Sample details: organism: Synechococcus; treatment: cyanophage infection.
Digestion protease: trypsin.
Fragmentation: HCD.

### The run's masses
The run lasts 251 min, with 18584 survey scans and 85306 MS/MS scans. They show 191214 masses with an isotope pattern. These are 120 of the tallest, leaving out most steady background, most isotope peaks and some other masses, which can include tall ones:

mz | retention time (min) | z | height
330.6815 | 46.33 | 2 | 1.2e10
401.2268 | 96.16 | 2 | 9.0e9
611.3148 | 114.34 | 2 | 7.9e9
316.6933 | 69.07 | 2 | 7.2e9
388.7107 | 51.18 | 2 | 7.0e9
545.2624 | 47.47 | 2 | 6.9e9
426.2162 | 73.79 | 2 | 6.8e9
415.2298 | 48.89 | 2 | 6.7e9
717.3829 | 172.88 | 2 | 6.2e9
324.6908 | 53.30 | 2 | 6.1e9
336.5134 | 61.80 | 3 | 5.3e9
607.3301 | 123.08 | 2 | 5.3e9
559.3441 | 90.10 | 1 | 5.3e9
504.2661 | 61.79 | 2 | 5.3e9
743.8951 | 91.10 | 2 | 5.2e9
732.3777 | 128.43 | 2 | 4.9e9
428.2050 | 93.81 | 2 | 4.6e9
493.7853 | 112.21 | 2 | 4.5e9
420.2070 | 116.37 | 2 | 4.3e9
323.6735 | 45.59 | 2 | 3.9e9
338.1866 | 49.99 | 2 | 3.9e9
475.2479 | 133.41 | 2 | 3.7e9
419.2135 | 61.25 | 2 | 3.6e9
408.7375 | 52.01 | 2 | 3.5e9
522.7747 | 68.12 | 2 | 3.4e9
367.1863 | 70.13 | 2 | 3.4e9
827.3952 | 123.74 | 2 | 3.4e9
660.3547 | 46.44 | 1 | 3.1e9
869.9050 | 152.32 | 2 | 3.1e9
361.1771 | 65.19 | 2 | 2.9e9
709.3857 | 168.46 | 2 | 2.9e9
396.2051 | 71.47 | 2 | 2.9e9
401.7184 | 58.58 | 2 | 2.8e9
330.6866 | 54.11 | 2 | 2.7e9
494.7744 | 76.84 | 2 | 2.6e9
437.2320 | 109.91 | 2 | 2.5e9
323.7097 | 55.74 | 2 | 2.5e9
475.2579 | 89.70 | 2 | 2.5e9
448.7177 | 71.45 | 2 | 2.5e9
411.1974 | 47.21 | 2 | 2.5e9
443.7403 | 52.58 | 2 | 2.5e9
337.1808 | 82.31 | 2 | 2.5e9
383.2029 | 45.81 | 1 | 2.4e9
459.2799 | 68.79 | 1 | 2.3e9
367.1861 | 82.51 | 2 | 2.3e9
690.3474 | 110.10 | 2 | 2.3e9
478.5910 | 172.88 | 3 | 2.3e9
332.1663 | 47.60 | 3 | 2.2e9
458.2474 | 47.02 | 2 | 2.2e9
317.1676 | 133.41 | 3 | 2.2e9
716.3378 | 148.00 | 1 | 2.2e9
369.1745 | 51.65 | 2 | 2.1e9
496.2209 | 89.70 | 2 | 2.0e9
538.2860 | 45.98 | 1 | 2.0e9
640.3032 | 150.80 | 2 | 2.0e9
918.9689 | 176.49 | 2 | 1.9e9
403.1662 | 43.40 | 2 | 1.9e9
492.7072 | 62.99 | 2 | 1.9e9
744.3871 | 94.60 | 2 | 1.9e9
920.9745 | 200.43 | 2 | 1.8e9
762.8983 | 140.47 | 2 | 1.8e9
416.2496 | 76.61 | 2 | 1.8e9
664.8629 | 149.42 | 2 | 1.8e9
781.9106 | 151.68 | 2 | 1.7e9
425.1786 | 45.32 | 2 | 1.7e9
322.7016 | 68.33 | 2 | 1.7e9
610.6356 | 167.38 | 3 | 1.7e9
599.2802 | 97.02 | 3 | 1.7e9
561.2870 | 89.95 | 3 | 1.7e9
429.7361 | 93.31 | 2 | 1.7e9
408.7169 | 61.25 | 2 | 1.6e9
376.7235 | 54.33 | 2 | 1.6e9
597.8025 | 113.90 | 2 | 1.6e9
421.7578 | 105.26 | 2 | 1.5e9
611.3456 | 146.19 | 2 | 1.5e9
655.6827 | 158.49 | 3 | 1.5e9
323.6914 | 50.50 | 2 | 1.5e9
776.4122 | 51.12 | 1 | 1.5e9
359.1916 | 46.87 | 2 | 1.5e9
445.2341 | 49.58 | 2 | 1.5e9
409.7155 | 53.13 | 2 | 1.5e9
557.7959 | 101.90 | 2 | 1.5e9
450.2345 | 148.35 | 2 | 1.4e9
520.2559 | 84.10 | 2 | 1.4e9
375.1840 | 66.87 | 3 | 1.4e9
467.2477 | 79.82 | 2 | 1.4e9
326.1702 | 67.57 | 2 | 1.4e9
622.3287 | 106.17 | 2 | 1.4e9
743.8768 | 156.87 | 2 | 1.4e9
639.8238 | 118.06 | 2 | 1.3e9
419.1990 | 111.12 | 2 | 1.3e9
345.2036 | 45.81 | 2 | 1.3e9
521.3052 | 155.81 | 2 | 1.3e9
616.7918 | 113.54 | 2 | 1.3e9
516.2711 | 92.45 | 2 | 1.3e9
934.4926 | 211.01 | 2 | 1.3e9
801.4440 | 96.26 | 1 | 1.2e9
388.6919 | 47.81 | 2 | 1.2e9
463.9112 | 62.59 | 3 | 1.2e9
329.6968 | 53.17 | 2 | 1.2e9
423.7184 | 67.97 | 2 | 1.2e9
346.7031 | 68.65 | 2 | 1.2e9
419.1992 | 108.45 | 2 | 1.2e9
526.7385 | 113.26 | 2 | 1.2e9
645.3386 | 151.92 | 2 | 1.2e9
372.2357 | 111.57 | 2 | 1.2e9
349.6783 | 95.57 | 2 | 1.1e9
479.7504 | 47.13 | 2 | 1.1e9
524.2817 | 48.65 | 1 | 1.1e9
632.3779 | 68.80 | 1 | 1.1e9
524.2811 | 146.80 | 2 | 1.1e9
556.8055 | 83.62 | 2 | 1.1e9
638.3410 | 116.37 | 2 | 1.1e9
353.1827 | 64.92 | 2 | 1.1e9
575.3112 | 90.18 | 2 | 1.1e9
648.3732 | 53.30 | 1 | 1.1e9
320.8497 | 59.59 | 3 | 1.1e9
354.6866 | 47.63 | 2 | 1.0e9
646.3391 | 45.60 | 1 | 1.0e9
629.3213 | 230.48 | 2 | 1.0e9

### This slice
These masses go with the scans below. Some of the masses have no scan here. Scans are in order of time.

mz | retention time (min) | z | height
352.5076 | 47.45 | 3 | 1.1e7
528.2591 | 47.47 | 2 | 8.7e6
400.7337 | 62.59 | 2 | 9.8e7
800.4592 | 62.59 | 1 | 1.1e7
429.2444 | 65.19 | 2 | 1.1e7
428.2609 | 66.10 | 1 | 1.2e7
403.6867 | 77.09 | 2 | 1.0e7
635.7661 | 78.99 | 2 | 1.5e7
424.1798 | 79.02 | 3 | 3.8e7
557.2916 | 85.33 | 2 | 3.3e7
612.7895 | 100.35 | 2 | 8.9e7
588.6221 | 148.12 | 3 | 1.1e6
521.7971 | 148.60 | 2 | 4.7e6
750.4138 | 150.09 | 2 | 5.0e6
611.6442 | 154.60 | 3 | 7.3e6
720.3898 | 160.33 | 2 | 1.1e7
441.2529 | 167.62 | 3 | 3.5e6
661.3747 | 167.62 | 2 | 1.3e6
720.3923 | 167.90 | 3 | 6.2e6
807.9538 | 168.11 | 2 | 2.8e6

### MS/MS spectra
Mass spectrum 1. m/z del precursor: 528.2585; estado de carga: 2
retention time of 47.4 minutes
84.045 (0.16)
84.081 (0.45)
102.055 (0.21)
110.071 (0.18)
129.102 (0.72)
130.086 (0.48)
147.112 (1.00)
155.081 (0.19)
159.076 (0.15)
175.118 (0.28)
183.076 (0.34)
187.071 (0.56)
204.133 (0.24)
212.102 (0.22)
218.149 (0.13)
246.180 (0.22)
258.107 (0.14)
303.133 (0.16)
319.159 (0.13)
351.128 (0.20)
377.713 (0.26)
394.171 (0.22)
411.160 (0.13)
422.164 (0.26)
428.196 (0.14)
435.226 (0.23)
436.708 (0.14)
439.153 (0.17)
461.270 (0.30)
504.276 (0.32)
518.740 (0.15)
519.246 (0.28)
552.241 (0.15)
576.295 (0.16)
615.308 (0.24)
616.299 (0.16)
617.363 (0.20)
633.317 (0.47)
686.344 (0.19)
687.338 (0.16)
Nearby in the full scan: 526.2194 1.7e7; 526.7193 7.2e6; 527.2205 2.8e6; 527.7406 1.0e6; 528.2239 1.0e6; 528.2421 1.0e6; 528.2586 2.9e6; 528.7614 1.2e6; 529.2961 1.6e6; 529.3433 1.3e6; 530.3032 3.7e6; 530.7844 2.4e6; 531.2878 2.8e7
Peak assignments: {"147.112": "y1 +K", "218.149": "y2 +A", "504.276": "y5 +ANT", "617.363": "y6 +I", "377.713": "y7^2 +H", "435.226": "y8^2 +D", "187.071": "b2 +GE", "439.153": "b4 +DH", "552.241": "b5 +I", "129.102": "y1-H2O", "130.086": "y1-NH3", "303.133": "b6-H2O^2", "159.076": "a2", "411.160": "a4", "84.045": "imm(E-H2O)", "84.081": "imm(K-NH3)", "102.055": "imm(E)", "110.071": "imm(H)"}
Proposed peptide: GEDHIANTAK
Probability: 99%

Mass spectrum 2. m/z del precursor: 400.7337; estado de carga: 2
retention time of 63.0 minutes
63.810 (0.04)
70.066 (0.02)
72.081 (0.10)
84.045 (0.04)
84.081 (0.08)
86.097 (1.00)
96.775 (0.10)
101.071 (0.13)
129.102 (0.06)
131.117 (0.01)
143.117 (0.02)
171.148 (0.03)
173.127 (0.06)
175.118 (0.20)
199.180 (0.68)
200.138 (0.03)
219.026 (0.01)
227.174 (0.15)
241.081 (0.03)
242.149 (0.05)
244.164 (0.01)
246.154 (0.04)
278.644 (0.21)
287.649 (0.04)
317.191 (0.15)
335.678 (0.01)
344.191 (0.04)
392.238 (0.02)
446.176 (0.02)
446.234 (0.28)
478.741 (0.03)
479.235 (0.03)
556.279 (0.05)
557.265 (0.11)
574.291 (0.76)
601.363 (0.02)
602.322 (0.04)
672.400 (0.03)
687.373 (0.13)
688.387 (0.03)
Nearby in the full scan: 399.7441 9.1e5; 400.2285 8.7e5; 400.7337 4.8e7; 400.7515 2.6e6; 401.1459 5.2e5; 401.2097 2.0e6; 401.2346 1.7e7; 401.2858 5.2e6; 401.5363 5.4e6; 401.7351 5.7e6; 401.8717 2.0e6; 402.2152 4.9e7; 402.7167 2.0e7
Peak assignments: {"175.118": "y1 +R", "246.154": "y2 +A", "317.191": "y3 +A", "446.234": "y4 +E", "574.291": "y5 +Q", "287.649": "y5^2", "687.373": "y6 +L", "344.191": "y6^2", "227.174": "b2 +LL", "556.279": "y5-H2O", "557.265": "y5-NH3", "278.644": "y5-H2O^2", "335.678": "y6-NH3^2", "199.180": "a2", "242.149": "int(LQ)", "84.045": "imm(E-H2O)", "86.097": "imm(L/I)", "101.071": "imm(Q)"}
Proposed peptide: LLQEAAR
Probability: 99%

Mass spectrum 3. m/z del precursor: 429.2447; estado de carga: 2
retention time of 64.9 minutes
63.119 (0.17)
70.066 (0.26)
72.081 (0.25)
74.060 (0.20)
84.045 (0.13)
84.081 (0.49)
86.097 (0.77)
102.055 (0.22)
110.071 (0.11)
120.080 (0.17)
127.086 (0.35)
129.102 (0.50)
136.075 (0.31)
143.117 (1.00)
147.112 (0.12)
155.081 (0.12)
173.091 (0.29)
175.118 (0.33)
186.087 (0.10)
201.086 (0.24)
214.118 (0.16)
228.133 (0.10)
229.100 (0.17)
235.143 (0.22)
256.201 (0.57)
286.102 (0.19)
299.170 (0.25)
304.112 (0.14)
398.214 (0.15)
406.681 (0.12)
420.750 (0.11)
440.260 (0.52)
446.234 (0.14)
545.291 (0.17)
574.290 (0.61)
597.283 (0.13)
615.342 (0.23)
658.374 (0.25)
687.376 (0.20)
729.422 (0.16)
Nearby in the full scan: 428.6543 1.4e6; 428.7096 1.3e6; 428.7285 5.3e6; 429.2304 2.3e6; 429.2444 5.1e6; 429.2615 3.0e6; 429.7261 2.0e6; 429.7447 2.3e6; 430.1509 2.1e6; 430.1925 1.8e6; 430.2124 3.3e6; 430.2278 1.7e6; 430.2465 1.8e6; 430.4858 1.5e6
Relative to scan 2, the neutral mass is about 57.02 Da heavier. The peaks in common include scan 2's y1, y4, y5 and y6.
Peak assignments: {"175.118": "y1 +R", "446.234": "y4 +EAA", "574.290": "y5 +Q", "687.376": "y6 +L", "143.117": "a1", "256.201": "a2", "84.045": "imm(E-H2O)", "86.097": "imm(L/I)", "102.055": "imm(E)"}
Proposed peptide: [+57.0215]-LLQEAAR
Probability: 65%
Lower-ranked matches: anything else (confidence 35%)

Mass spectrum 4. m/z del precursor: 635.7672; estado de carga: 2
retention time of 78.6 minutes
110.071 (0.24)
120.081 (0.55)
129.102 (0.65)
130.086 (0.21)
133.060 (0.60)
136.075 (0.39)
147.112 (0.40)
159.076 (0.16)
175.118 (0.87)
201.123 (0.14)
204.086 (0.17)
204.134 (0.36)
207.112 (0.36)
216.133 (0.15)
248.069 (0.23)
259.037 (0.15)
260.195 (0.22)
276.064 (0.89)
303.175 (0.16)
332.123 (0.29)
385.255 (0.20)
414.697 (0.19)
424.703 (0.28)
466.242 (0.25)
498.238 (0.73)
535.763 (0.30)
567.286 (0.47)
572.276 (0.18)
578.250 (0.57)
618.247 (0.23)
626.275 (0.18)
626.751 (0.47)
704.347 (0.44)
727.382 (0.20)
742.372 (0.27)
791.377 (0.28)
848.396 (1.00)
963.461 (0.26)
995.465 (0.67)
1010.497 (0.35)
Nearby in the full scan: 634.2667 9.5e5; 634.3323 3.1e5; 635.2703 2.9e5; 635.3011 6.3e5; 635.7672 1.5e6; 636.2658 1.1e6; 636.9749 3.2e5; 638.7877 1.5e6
Peak assignments: {"175.118": "y1 +R", "303.175": "y2 +Q", "466.242": "y3 +Y", "567.286": "y4 +T", "704.347": "y5 +H", "791.377": "y6 +S", "848.396": "y7 +G", "424.703": "y7^2", "995.465": "y8 +F", "498.238": "y8^2", "578.250": "y9^2 +C[+57.0215]", "276.064": "b2 +DC[+57.0215]", "248.069": "a2", "110.071": "imm(H)", "120.081": "imm(F)", "136.075": "imm(Y)"}
Proposed peptide: DC[+57.0215]FGSHTYQR
Probability: 99%

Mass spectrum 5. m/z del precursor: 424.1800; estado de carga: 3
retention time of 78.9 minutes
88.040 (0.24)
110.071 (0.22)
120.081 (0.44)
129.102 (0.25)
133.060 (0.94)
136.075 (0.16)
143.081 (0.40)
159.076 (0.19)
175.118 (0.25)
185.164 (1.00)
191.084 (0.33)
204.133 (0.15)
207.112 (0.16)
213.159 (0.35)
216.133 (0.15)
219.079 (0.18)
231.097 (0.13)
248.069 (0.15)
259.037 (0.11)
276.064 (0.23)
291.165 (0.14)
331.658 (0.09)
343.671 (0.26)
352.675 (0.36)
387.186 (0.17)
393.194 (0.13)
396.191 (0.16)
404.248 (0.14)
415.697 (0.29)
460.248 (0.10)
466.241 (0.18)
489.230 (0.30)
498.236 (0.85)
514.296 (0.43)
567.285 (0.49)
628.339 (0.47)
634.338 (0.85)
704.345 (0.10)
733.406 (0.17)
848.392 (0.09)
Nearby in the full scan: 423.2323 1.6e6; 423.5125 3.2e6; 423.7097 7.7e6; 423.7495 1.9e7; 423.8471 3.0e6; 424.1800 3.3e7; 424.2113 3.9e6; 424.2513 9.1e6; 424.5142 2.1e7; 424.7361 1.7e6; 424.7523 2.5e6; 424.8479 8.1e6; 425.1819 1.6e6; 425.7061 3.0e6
The same neutral mass as scan 4, in a different charge state and at about the same time. Shared peaks include scan 4's b2, y1, y3, y4, y5, y7 and y8^2.
Peak assignments: {"175.118": "y1 +R", "466.241": "y3 +YQ", "567.285": "y4 +T", "704.345": "y5 +H", "352.675": "y5^2", "396.191": "y6^2 +S", "848.392": "y7 +G", "498.236": "y8^2 +F", "276.064": "b2 +DC[+57.0215]", "343.671": "y5-H2O^2", "387.186": "y6-H2O^2", "415.697": "y7-H2O^2", "489.230": "y8-H2O^2", "88.040": "a1", "248.069": "a2", "110.071": "imm(H)", "120.081": "imm(F)", "136.075": "imm(Y)"}
Proposed peptide: DC[+57.0215]FGSHTYQR
Probability: 99%

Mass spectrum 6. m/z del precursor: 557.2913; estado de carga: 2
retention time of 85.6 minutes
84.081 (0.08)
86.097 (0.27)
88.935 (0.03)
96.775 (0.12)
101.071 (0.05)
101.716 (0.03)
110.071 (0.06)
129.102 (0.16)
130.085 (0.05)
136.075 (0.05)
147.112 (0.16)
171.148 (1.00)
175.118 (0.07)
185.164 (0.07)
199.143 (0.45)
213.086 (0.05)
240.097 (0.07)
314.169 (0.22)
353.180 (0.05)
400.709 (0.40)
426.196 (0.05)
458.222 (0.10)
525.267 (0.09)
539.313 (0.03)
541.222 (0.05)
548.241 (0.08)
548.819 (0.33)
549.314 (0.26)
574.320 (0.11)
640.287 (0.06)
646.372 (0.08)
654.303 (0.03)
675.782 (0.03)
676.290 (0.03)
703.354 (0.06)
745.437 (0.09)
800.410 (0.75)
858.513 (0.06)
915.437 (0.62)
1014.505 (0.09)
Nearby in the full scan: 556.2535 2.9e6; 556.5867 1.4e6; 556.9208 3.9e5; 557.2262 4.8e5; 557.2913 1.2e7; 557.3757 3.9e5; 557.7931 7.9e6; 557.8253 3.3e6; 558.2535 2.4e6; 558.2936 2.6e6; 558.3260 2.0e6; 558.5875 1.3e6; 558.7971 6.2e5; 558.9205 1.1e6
Peak assignments: {"147.112": "y1 +K", "574.320": "y5", "703.354": "y6 +E", "800.410": "y7 +P", "400.709": "y7^2", "915.437": "y8 +D", "458.222": "y8^2", "1014.505": "y9 +V", "199.143": "b2 +VV", "314.169": "b3 +D", "129.102": "y1-H2O", "130.085": "y1-NH3", "171.148": "a2", "213.086": "int(DP)", "426.196": "int(PEAQ)", "525.267": "int(PEAQV)", "654.303": "int(PEAQVE)", "84.081": "imm(K-NH3)", "101.071": "imm(Q)"}
Proposed peptide: VVDPEAQVEK
Probability: 99%

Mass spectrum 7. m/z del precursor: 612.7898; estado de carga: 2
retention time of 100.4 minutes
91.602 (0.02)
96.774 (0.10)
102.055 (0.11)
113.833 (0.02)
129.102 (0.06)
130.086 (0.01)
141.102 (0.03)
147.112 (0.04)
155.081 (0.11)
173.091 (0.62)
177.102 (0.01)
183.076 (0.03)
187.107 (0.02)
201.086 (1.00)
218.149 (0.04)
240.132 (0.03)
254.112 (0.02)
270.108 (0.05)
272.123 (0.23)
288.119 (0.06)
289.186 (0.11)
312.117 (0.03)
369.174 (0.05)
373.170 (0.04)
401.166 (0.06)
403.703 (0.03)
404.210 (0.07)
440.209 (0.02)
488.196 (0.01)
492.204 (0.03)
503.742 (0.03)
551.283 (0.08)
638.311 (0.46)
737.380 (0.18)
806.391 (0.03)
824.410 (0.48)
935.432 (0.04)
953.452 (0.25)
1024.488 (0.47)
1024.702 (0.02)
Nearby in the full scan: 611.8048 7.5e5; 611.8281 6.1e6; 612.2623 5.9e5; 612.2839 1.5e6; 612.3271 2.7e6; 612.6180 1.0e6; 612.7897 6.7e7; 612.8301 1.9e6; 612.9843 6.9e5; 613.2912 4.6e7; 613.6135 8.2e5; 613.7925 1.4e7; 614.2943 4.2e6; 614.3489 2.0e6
Peak assignments: {"147.112": "y1 +K", "218.149": "y2 +A", "289.186": "y3 +A", "404.210": "y4 +D", "551.283": "y5 +F", "638.311": "y6 +S", "737.380": "y7 +V", "824.410": "y8 +S", "953.452": "y9 +E", "1024.488": "y10 +A", "201.086": "b2 +AE", "272.123": "b3 +A", "401.166": "b4 +E", "488.196": "b5 +S", "129.102": "y1-H2O", "130.086": "y1-NH3", "403.703": "y8-H2O^2", "503.742": "y10-H2O^2", "183.076": "b2-H2O", "254.112": "b3-H2O", "173.091": "a2", "373.170": "a4", "187.107": "int(SV)", "270.108": "int(AES-H2O)", "288.119": "int(AES)", "102.055": "imm(E)"}
Proposed peptide: AEAESVSFDAAK
Probability: 99%

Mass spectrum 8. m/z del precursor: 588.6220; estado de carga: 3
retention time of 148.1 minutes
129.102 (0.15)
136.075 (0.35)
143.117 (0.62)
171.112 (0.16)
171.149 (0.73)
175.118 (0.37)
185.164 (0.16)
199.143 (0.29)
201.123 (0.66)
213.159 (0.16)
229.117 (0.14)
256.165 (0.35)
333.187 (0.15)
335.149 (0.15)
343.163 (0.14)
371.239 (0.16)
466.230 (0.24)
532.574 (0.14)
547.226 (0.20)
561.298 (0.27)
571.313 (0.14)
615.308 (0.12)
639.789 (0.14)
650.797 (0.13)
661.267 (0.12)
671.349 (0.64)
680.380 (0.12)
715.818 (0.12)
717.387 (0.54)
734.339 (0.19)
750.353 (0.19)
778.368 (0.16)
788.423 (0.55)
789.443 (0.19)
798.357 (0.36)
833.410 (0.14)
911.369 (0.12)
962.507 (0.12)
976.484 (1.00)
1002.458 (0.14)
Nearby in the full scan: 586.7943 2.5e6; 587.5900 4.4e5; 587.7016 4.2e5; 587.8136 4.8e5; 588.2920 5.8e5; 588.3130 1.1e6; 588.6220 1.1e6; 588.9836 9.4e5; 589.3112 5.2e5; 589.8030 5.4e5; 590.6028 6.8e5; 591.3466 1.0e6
Peak assignments: {"175.118": "y1 +R", "335.149": "y2 +C[+57.0215]", "547.226": "y4 +PD", "661.267": "y5 +N", "911.369": "y7 +SY", "136.075": "imm(Y)"}
Proposed peptide: QLLQAGQLSYNPDC[+57.0215]R picked at isotope +1
Probability: 80%
Lower-ranked matches: anything else (confidence 20%)

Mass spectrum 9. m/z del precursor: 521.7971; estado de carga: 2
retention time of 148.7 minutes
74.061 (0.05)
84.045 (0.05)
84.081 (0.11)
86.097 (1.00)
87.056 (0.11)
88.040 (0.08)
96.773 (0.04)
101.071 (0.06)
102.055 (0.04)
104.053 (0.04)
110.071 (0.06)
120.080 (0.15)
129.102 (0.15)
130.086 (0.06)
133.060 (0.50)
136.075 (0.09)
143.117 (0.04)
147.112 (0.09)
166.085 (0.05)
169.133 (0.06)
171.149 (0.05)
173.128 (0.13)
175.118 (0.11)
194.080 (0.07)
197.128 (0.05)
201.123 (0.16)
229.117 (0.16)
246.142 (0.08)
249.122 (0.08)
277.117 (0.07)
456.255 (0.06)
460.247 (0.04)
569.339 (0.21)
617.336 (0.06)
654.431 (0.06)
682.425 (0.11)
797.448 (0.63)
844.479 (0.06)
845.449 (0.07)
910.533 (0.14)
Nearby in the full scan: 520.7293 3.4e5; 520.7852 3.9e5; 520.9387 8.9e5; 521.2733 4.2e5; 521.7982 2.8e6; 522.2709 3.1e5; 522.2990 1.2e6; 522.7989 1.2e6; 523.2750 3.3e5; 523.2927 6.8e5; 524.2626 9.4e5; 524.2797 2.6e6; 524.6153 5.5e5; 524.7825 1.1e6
Peak assignments: none
Proposed peptide: not identified

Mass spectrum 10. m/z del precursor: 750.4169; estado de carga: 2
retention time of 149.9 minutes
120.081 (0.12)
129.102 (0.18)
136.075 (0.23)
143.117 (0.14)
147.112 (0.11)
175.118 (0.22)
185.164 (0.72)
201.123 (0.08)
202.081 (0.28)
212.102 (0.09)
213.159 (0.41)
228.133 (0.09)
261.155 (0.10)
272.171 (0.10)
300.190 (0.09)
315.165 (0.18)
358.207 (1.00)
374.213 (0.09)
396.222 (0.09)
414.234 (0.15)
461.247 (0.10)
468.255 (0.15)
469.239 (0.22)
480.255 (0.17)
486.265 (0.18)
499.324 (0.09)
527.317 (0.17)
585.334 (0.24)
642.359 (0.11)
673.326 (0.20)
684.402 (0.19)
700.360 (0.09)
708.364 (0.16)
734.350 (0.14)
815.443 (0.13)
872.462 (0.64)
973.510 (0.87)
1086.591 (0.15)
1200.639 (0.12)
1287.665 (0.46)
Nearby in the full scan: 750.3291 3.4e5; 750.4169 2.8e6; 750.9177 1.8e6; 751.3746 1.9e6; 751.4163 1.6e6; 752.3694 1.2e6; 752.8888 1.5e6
Peak assignments: {"147.112": "y1 +K", "261.155": "y2 +N", "358.207": "y3 +P", "486.265": "y4 +Q", "585.334": "y5 +V", "684.402": "y6 +V", "815.443": "y7 +M", "872.462": "y8 +G", "973.510": "y9 +T", "1086.591": "y10 +L", "1200.639": "y11 +N", "1287.665": "y12 +S", "213.159": "b2 +LV", "300.190": "b3 +S", "414.234": "b4 +N", "527.317": "b5 +L", "129.102": "y1-H2O", "468.255": "y4-H2O", "469.239": "y4-NH3", "396.222": "b4-H2O", "185.164": "a2", "499.324": "a5", "202.081": "int(SN)", "212.102": "int(PN)", "228.133": "int(NL)", "315.165": "int(SNL)"}
Proposed peptide: LVSNLTGMVVQPNK
Probability: 99%

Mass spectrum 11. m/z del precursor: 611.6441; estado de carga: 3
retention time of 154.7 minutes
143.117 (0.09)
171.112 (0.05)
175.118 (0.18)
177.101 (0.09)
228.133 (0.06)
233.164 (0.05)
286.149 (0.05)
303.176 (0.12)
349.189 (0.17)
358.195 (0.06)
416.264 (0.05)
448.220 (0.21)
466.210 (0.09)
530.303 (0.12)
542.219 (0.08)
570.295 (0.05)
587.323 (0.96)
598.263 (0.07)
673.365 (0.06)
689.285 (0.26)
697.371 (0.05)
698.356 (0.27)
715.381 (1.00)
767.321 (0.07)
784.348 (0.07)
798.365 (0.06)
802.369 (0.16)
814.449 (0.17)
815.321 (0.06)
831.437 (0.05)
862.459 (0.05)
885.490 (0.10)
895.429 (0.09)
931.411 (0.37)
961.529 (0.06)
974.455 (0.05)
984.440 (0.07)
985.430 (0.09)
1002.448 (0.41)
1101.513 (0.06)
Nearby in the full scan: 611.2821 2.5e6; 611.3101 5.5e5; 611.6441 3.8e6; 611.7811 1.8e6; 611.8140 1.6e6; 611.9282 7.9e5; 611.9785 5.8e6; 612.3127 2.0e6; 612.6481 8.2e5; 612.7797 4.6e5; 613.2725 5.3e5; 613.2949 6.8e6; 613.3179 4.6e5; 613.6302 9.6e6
Peak assignments: {"175.118": "y1 +R", "303.176": "y2 +Q", "416.264": "y3 +I", "530.303": "y4 +N", "587.323": "y5 +G", "715.381": "y6 +Q", "358.195": "y6^2", "814.449": "y7 +V", "885.490": "y8 +A", "286.149": "y2-NH3", "570.295": "y5-NH3", "698.356": "y6-NH3", "1101.513": "b10-NH3", "233.164": "a2", "143.117": "int(AV-CO)", "171.112": "int(AV)", "228.133": "int(VQ)"}
Proposed peptide: FLSQN[+0.9840]DLEAVQGNIQR
Probability: 50%
Lower-ranked matches: FLSQNDLEAVQGNIQR picked at isotope +1 (confidence 20%); FLSQ[+0.9840]NDLEAVQGNIQR (confidence 20%)
A deamidated peptide is hard to tell from a heavier isotope of the unmodified one.

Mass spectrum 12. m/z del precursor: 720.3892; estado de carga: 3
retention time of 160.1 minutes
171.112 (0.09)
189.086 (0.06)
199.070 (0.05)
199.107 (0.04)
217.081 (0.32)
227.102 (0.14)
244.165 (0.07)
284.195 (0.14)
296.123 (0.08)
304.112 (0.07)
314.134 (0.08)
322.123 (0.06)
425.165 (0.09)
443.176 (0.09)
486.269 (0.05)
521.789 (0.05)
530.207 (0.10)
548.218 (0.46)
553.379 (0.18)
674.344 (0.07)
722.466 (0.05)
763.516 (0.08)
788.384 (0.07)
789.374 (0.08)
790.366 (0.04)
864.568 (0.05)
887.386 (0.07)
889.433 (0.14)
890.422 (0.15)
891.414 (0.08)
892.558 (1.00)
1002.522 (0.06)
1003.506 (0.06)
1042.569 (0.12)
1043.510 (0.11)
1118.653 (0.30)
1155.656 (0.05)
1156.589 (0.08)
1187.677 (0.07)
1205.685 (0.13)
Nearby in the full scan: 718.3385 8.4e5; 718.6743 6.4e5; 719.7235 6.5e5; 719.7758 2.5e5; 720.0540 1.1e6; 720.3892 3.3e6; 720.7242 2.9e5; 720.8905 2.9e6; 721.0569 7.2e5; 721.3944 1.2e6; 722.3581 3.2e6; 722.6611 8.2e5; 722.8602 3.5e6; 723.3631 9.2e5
Peak assignments: {"1042.569": "y8", "521.789": "y8^2", "1155.656": "y9 +I", "890.422": "b9", "1003.506": "b10 +L"}
Proposed peptide: DPGHLLGAELITVEREPRR picked at isotope +1
Probability: 50%
Lower-ranked matches: anything else (confidence 50%)

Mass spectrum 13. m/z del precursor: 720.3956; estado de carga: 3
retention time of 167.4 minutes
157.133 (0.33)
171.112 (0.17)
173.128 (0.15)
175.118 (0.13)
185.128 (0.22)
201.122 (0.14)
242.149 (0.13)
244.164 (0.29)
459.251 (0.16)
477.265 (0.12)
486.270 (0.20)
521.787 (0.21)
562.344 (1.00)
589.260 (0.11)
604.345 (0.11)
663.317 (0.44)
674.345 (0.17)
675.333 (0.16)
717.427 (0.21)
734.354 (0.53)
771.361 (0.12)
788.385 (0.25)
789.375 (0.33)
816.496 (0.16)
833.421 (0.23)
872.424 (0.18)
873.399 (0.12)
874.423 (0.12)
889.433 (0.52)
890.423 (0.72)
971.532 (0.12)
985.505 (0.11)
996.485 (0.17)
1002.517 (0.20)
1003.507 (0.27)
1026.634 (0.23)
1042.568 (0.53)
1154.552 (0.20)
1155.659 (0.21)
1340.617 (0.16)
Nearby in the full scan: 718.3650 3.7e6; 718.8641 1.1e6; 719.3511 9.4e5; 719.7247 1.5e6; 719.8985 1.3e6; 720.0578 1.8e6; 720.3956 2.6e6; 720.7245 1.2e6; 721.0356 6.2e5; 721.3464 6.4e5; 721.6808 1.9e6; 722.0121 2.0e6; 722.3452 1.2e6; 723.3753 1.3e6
Peak assignments: {"175.118": "y1 +R", "1042.568": "y8", "521.787": "y8^2", "1155.659": "y9 +I", "890.423": "b9", "1003.507": "b10 +L", "872.424": "b9-H2O", "985.505": "b10-H2O", "242.149": "int(LGA)"}
Proposed peptide: DPGHLLGAELITVEREPRR picked at isotope +1
Probability: 60%
Lower-ranked matches: anything else (confidence 40%)

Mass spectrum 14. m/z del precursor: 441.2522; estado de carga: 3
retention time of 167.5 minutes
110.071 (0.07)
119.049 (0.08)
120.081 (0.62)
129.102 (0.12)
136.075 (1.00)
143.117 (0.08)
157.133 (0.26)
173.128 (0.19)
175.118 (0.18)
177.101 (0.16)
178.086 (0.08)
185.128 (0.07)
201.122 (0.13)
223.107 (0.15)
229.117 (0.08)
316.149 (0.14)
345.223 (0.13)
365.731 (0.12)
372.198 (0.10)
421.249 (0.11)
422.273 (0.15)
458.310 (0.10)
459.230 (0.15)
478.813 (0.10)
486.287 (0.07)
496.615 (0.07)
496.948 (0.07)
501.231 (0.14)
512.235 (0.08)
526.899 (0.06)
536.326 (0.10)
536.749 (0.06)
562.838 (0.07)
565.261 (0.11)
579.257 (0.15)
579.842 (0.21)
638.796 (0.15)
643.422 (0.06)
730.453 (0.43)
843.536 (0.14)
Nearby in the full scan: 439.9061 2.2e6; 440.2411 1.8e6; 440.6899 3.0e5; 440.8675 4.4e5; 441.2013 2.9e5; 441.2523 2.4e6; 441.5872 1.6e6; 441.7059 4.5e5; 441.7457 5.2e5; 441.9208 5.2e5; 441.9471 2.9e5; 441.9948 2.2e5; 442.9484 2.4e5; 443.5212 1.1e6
Peak assignments: {"345.223": "y3 +IRG", "643.422": "y6 +KLG", "730.453": "y7 +S", "365.731": "y7^2", "843.536": "y8 +I", "422.273": "y8^2", "478.813": "y9^2 +L", "536.326": "y10^2 +D", "579.842": "y11^2 +S", "223.107": "a2", "173.128": "int(IS-CO)", "201.122": "int(IS)", "229.117": "int(DL)", "316.149": "int(SDL)", "136.075": "imm(Y)"}
Proposed peptide: YSDLISKLGIRG
Probability: 99%

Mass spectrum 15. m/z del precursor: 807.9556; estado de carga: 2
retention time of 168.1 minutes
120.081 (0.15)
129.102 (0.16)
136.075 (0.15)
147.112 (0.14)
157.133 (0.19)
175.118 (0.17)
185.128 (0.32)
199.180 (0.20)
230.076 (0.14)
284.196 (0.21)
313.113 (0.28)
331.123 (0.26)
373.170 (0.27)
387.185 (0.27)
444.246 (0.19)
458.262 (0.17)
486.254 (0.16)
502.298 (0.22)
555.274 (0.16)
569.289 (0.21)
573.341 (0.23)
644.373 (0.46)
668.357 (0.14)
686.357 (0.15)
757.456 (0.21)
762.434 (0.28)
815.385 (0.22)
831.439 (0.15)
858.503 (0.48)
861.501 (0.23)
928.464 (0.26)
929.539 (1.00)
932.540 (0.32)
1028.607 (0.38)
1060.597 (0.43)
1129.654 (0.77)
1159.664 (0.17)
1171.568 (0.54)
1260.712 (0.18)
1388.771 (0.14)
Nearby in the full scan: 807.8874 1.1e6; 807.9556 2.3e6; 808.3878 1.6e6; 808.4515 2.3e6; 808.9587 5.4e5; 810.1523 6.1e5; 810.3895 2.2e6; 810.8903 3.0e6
Peak assignments: {"147.112": "y1 +K", "502.298": "y5", "644.373": "y7 +AA", "757.456": "y8 +I", "858.503": "y9 +T", "929.539": "y10 +A", "1028.607": "y11 +V", "1129.654": "y12 +T", "185.128": "b2 +IA", "387.185": "b4 +SD", "486.254": "b5 +V", "129.102": "y1-H2O", "569.289": "b6-H2O", "668.357": "b7-H2O", "157.133": "a2", "458.262": "a5", "373.170": "int(ASDV)"}
Proposed peptide: IASDVTVATIAAGAVQK
Probability: 99%
Probably mixed in: DNTIGWLEQNPEAK (2+, m/z 807.89): b2 230.076, b3 331.123, y4 444.246, y7 815.385, y10 1171.568

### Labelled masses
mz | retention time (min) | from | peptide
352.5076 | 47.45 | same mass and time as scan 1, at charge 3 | GEDHIANTAK
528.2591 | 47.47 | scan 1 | GEDHIANTAK
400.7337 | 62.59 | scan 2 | LLQEAAR
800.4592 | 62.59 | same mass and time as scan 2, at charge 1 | LLQEAAR
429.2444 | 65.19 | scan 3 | [+57.0215]-LLQEAAR (uncertain)
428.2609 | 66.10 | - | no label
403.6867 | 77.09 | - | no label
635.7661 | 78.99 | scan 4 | DC[+57.0215]FGSHTYQR
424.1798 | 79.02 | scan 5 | DC[+57.0215]FGSHTYQR
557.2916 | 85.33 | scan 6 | VVDPEAQVEK
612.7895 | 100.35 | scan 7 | AEAESVSFDAAK
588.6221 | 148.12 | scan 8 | QLLQAGQLSYNPDC[+57.0215]R picked at isotope +1 (uncertain)
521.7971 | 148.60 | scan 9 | no label
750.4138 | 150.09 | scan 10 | LVSNLTGMVVQPNK
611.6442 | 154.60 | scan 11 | FLSQN[+0.9840]DLEAVQGNIQR (uncertain)
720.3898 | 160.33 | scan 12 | DPGHLLGAELITVEREPRR picked at isotope +1 (only a guess)
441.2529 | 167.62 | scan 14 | YSDLISKLGIRG
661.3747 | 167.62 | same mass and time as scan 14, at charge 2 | YSDLISKLGIRG
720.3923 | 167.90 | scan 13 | DPGHLLGAELITVEREPRR picked at isotope +1 (uncertain)
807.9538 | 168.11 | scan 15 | IASDVTVATIAAGAVQK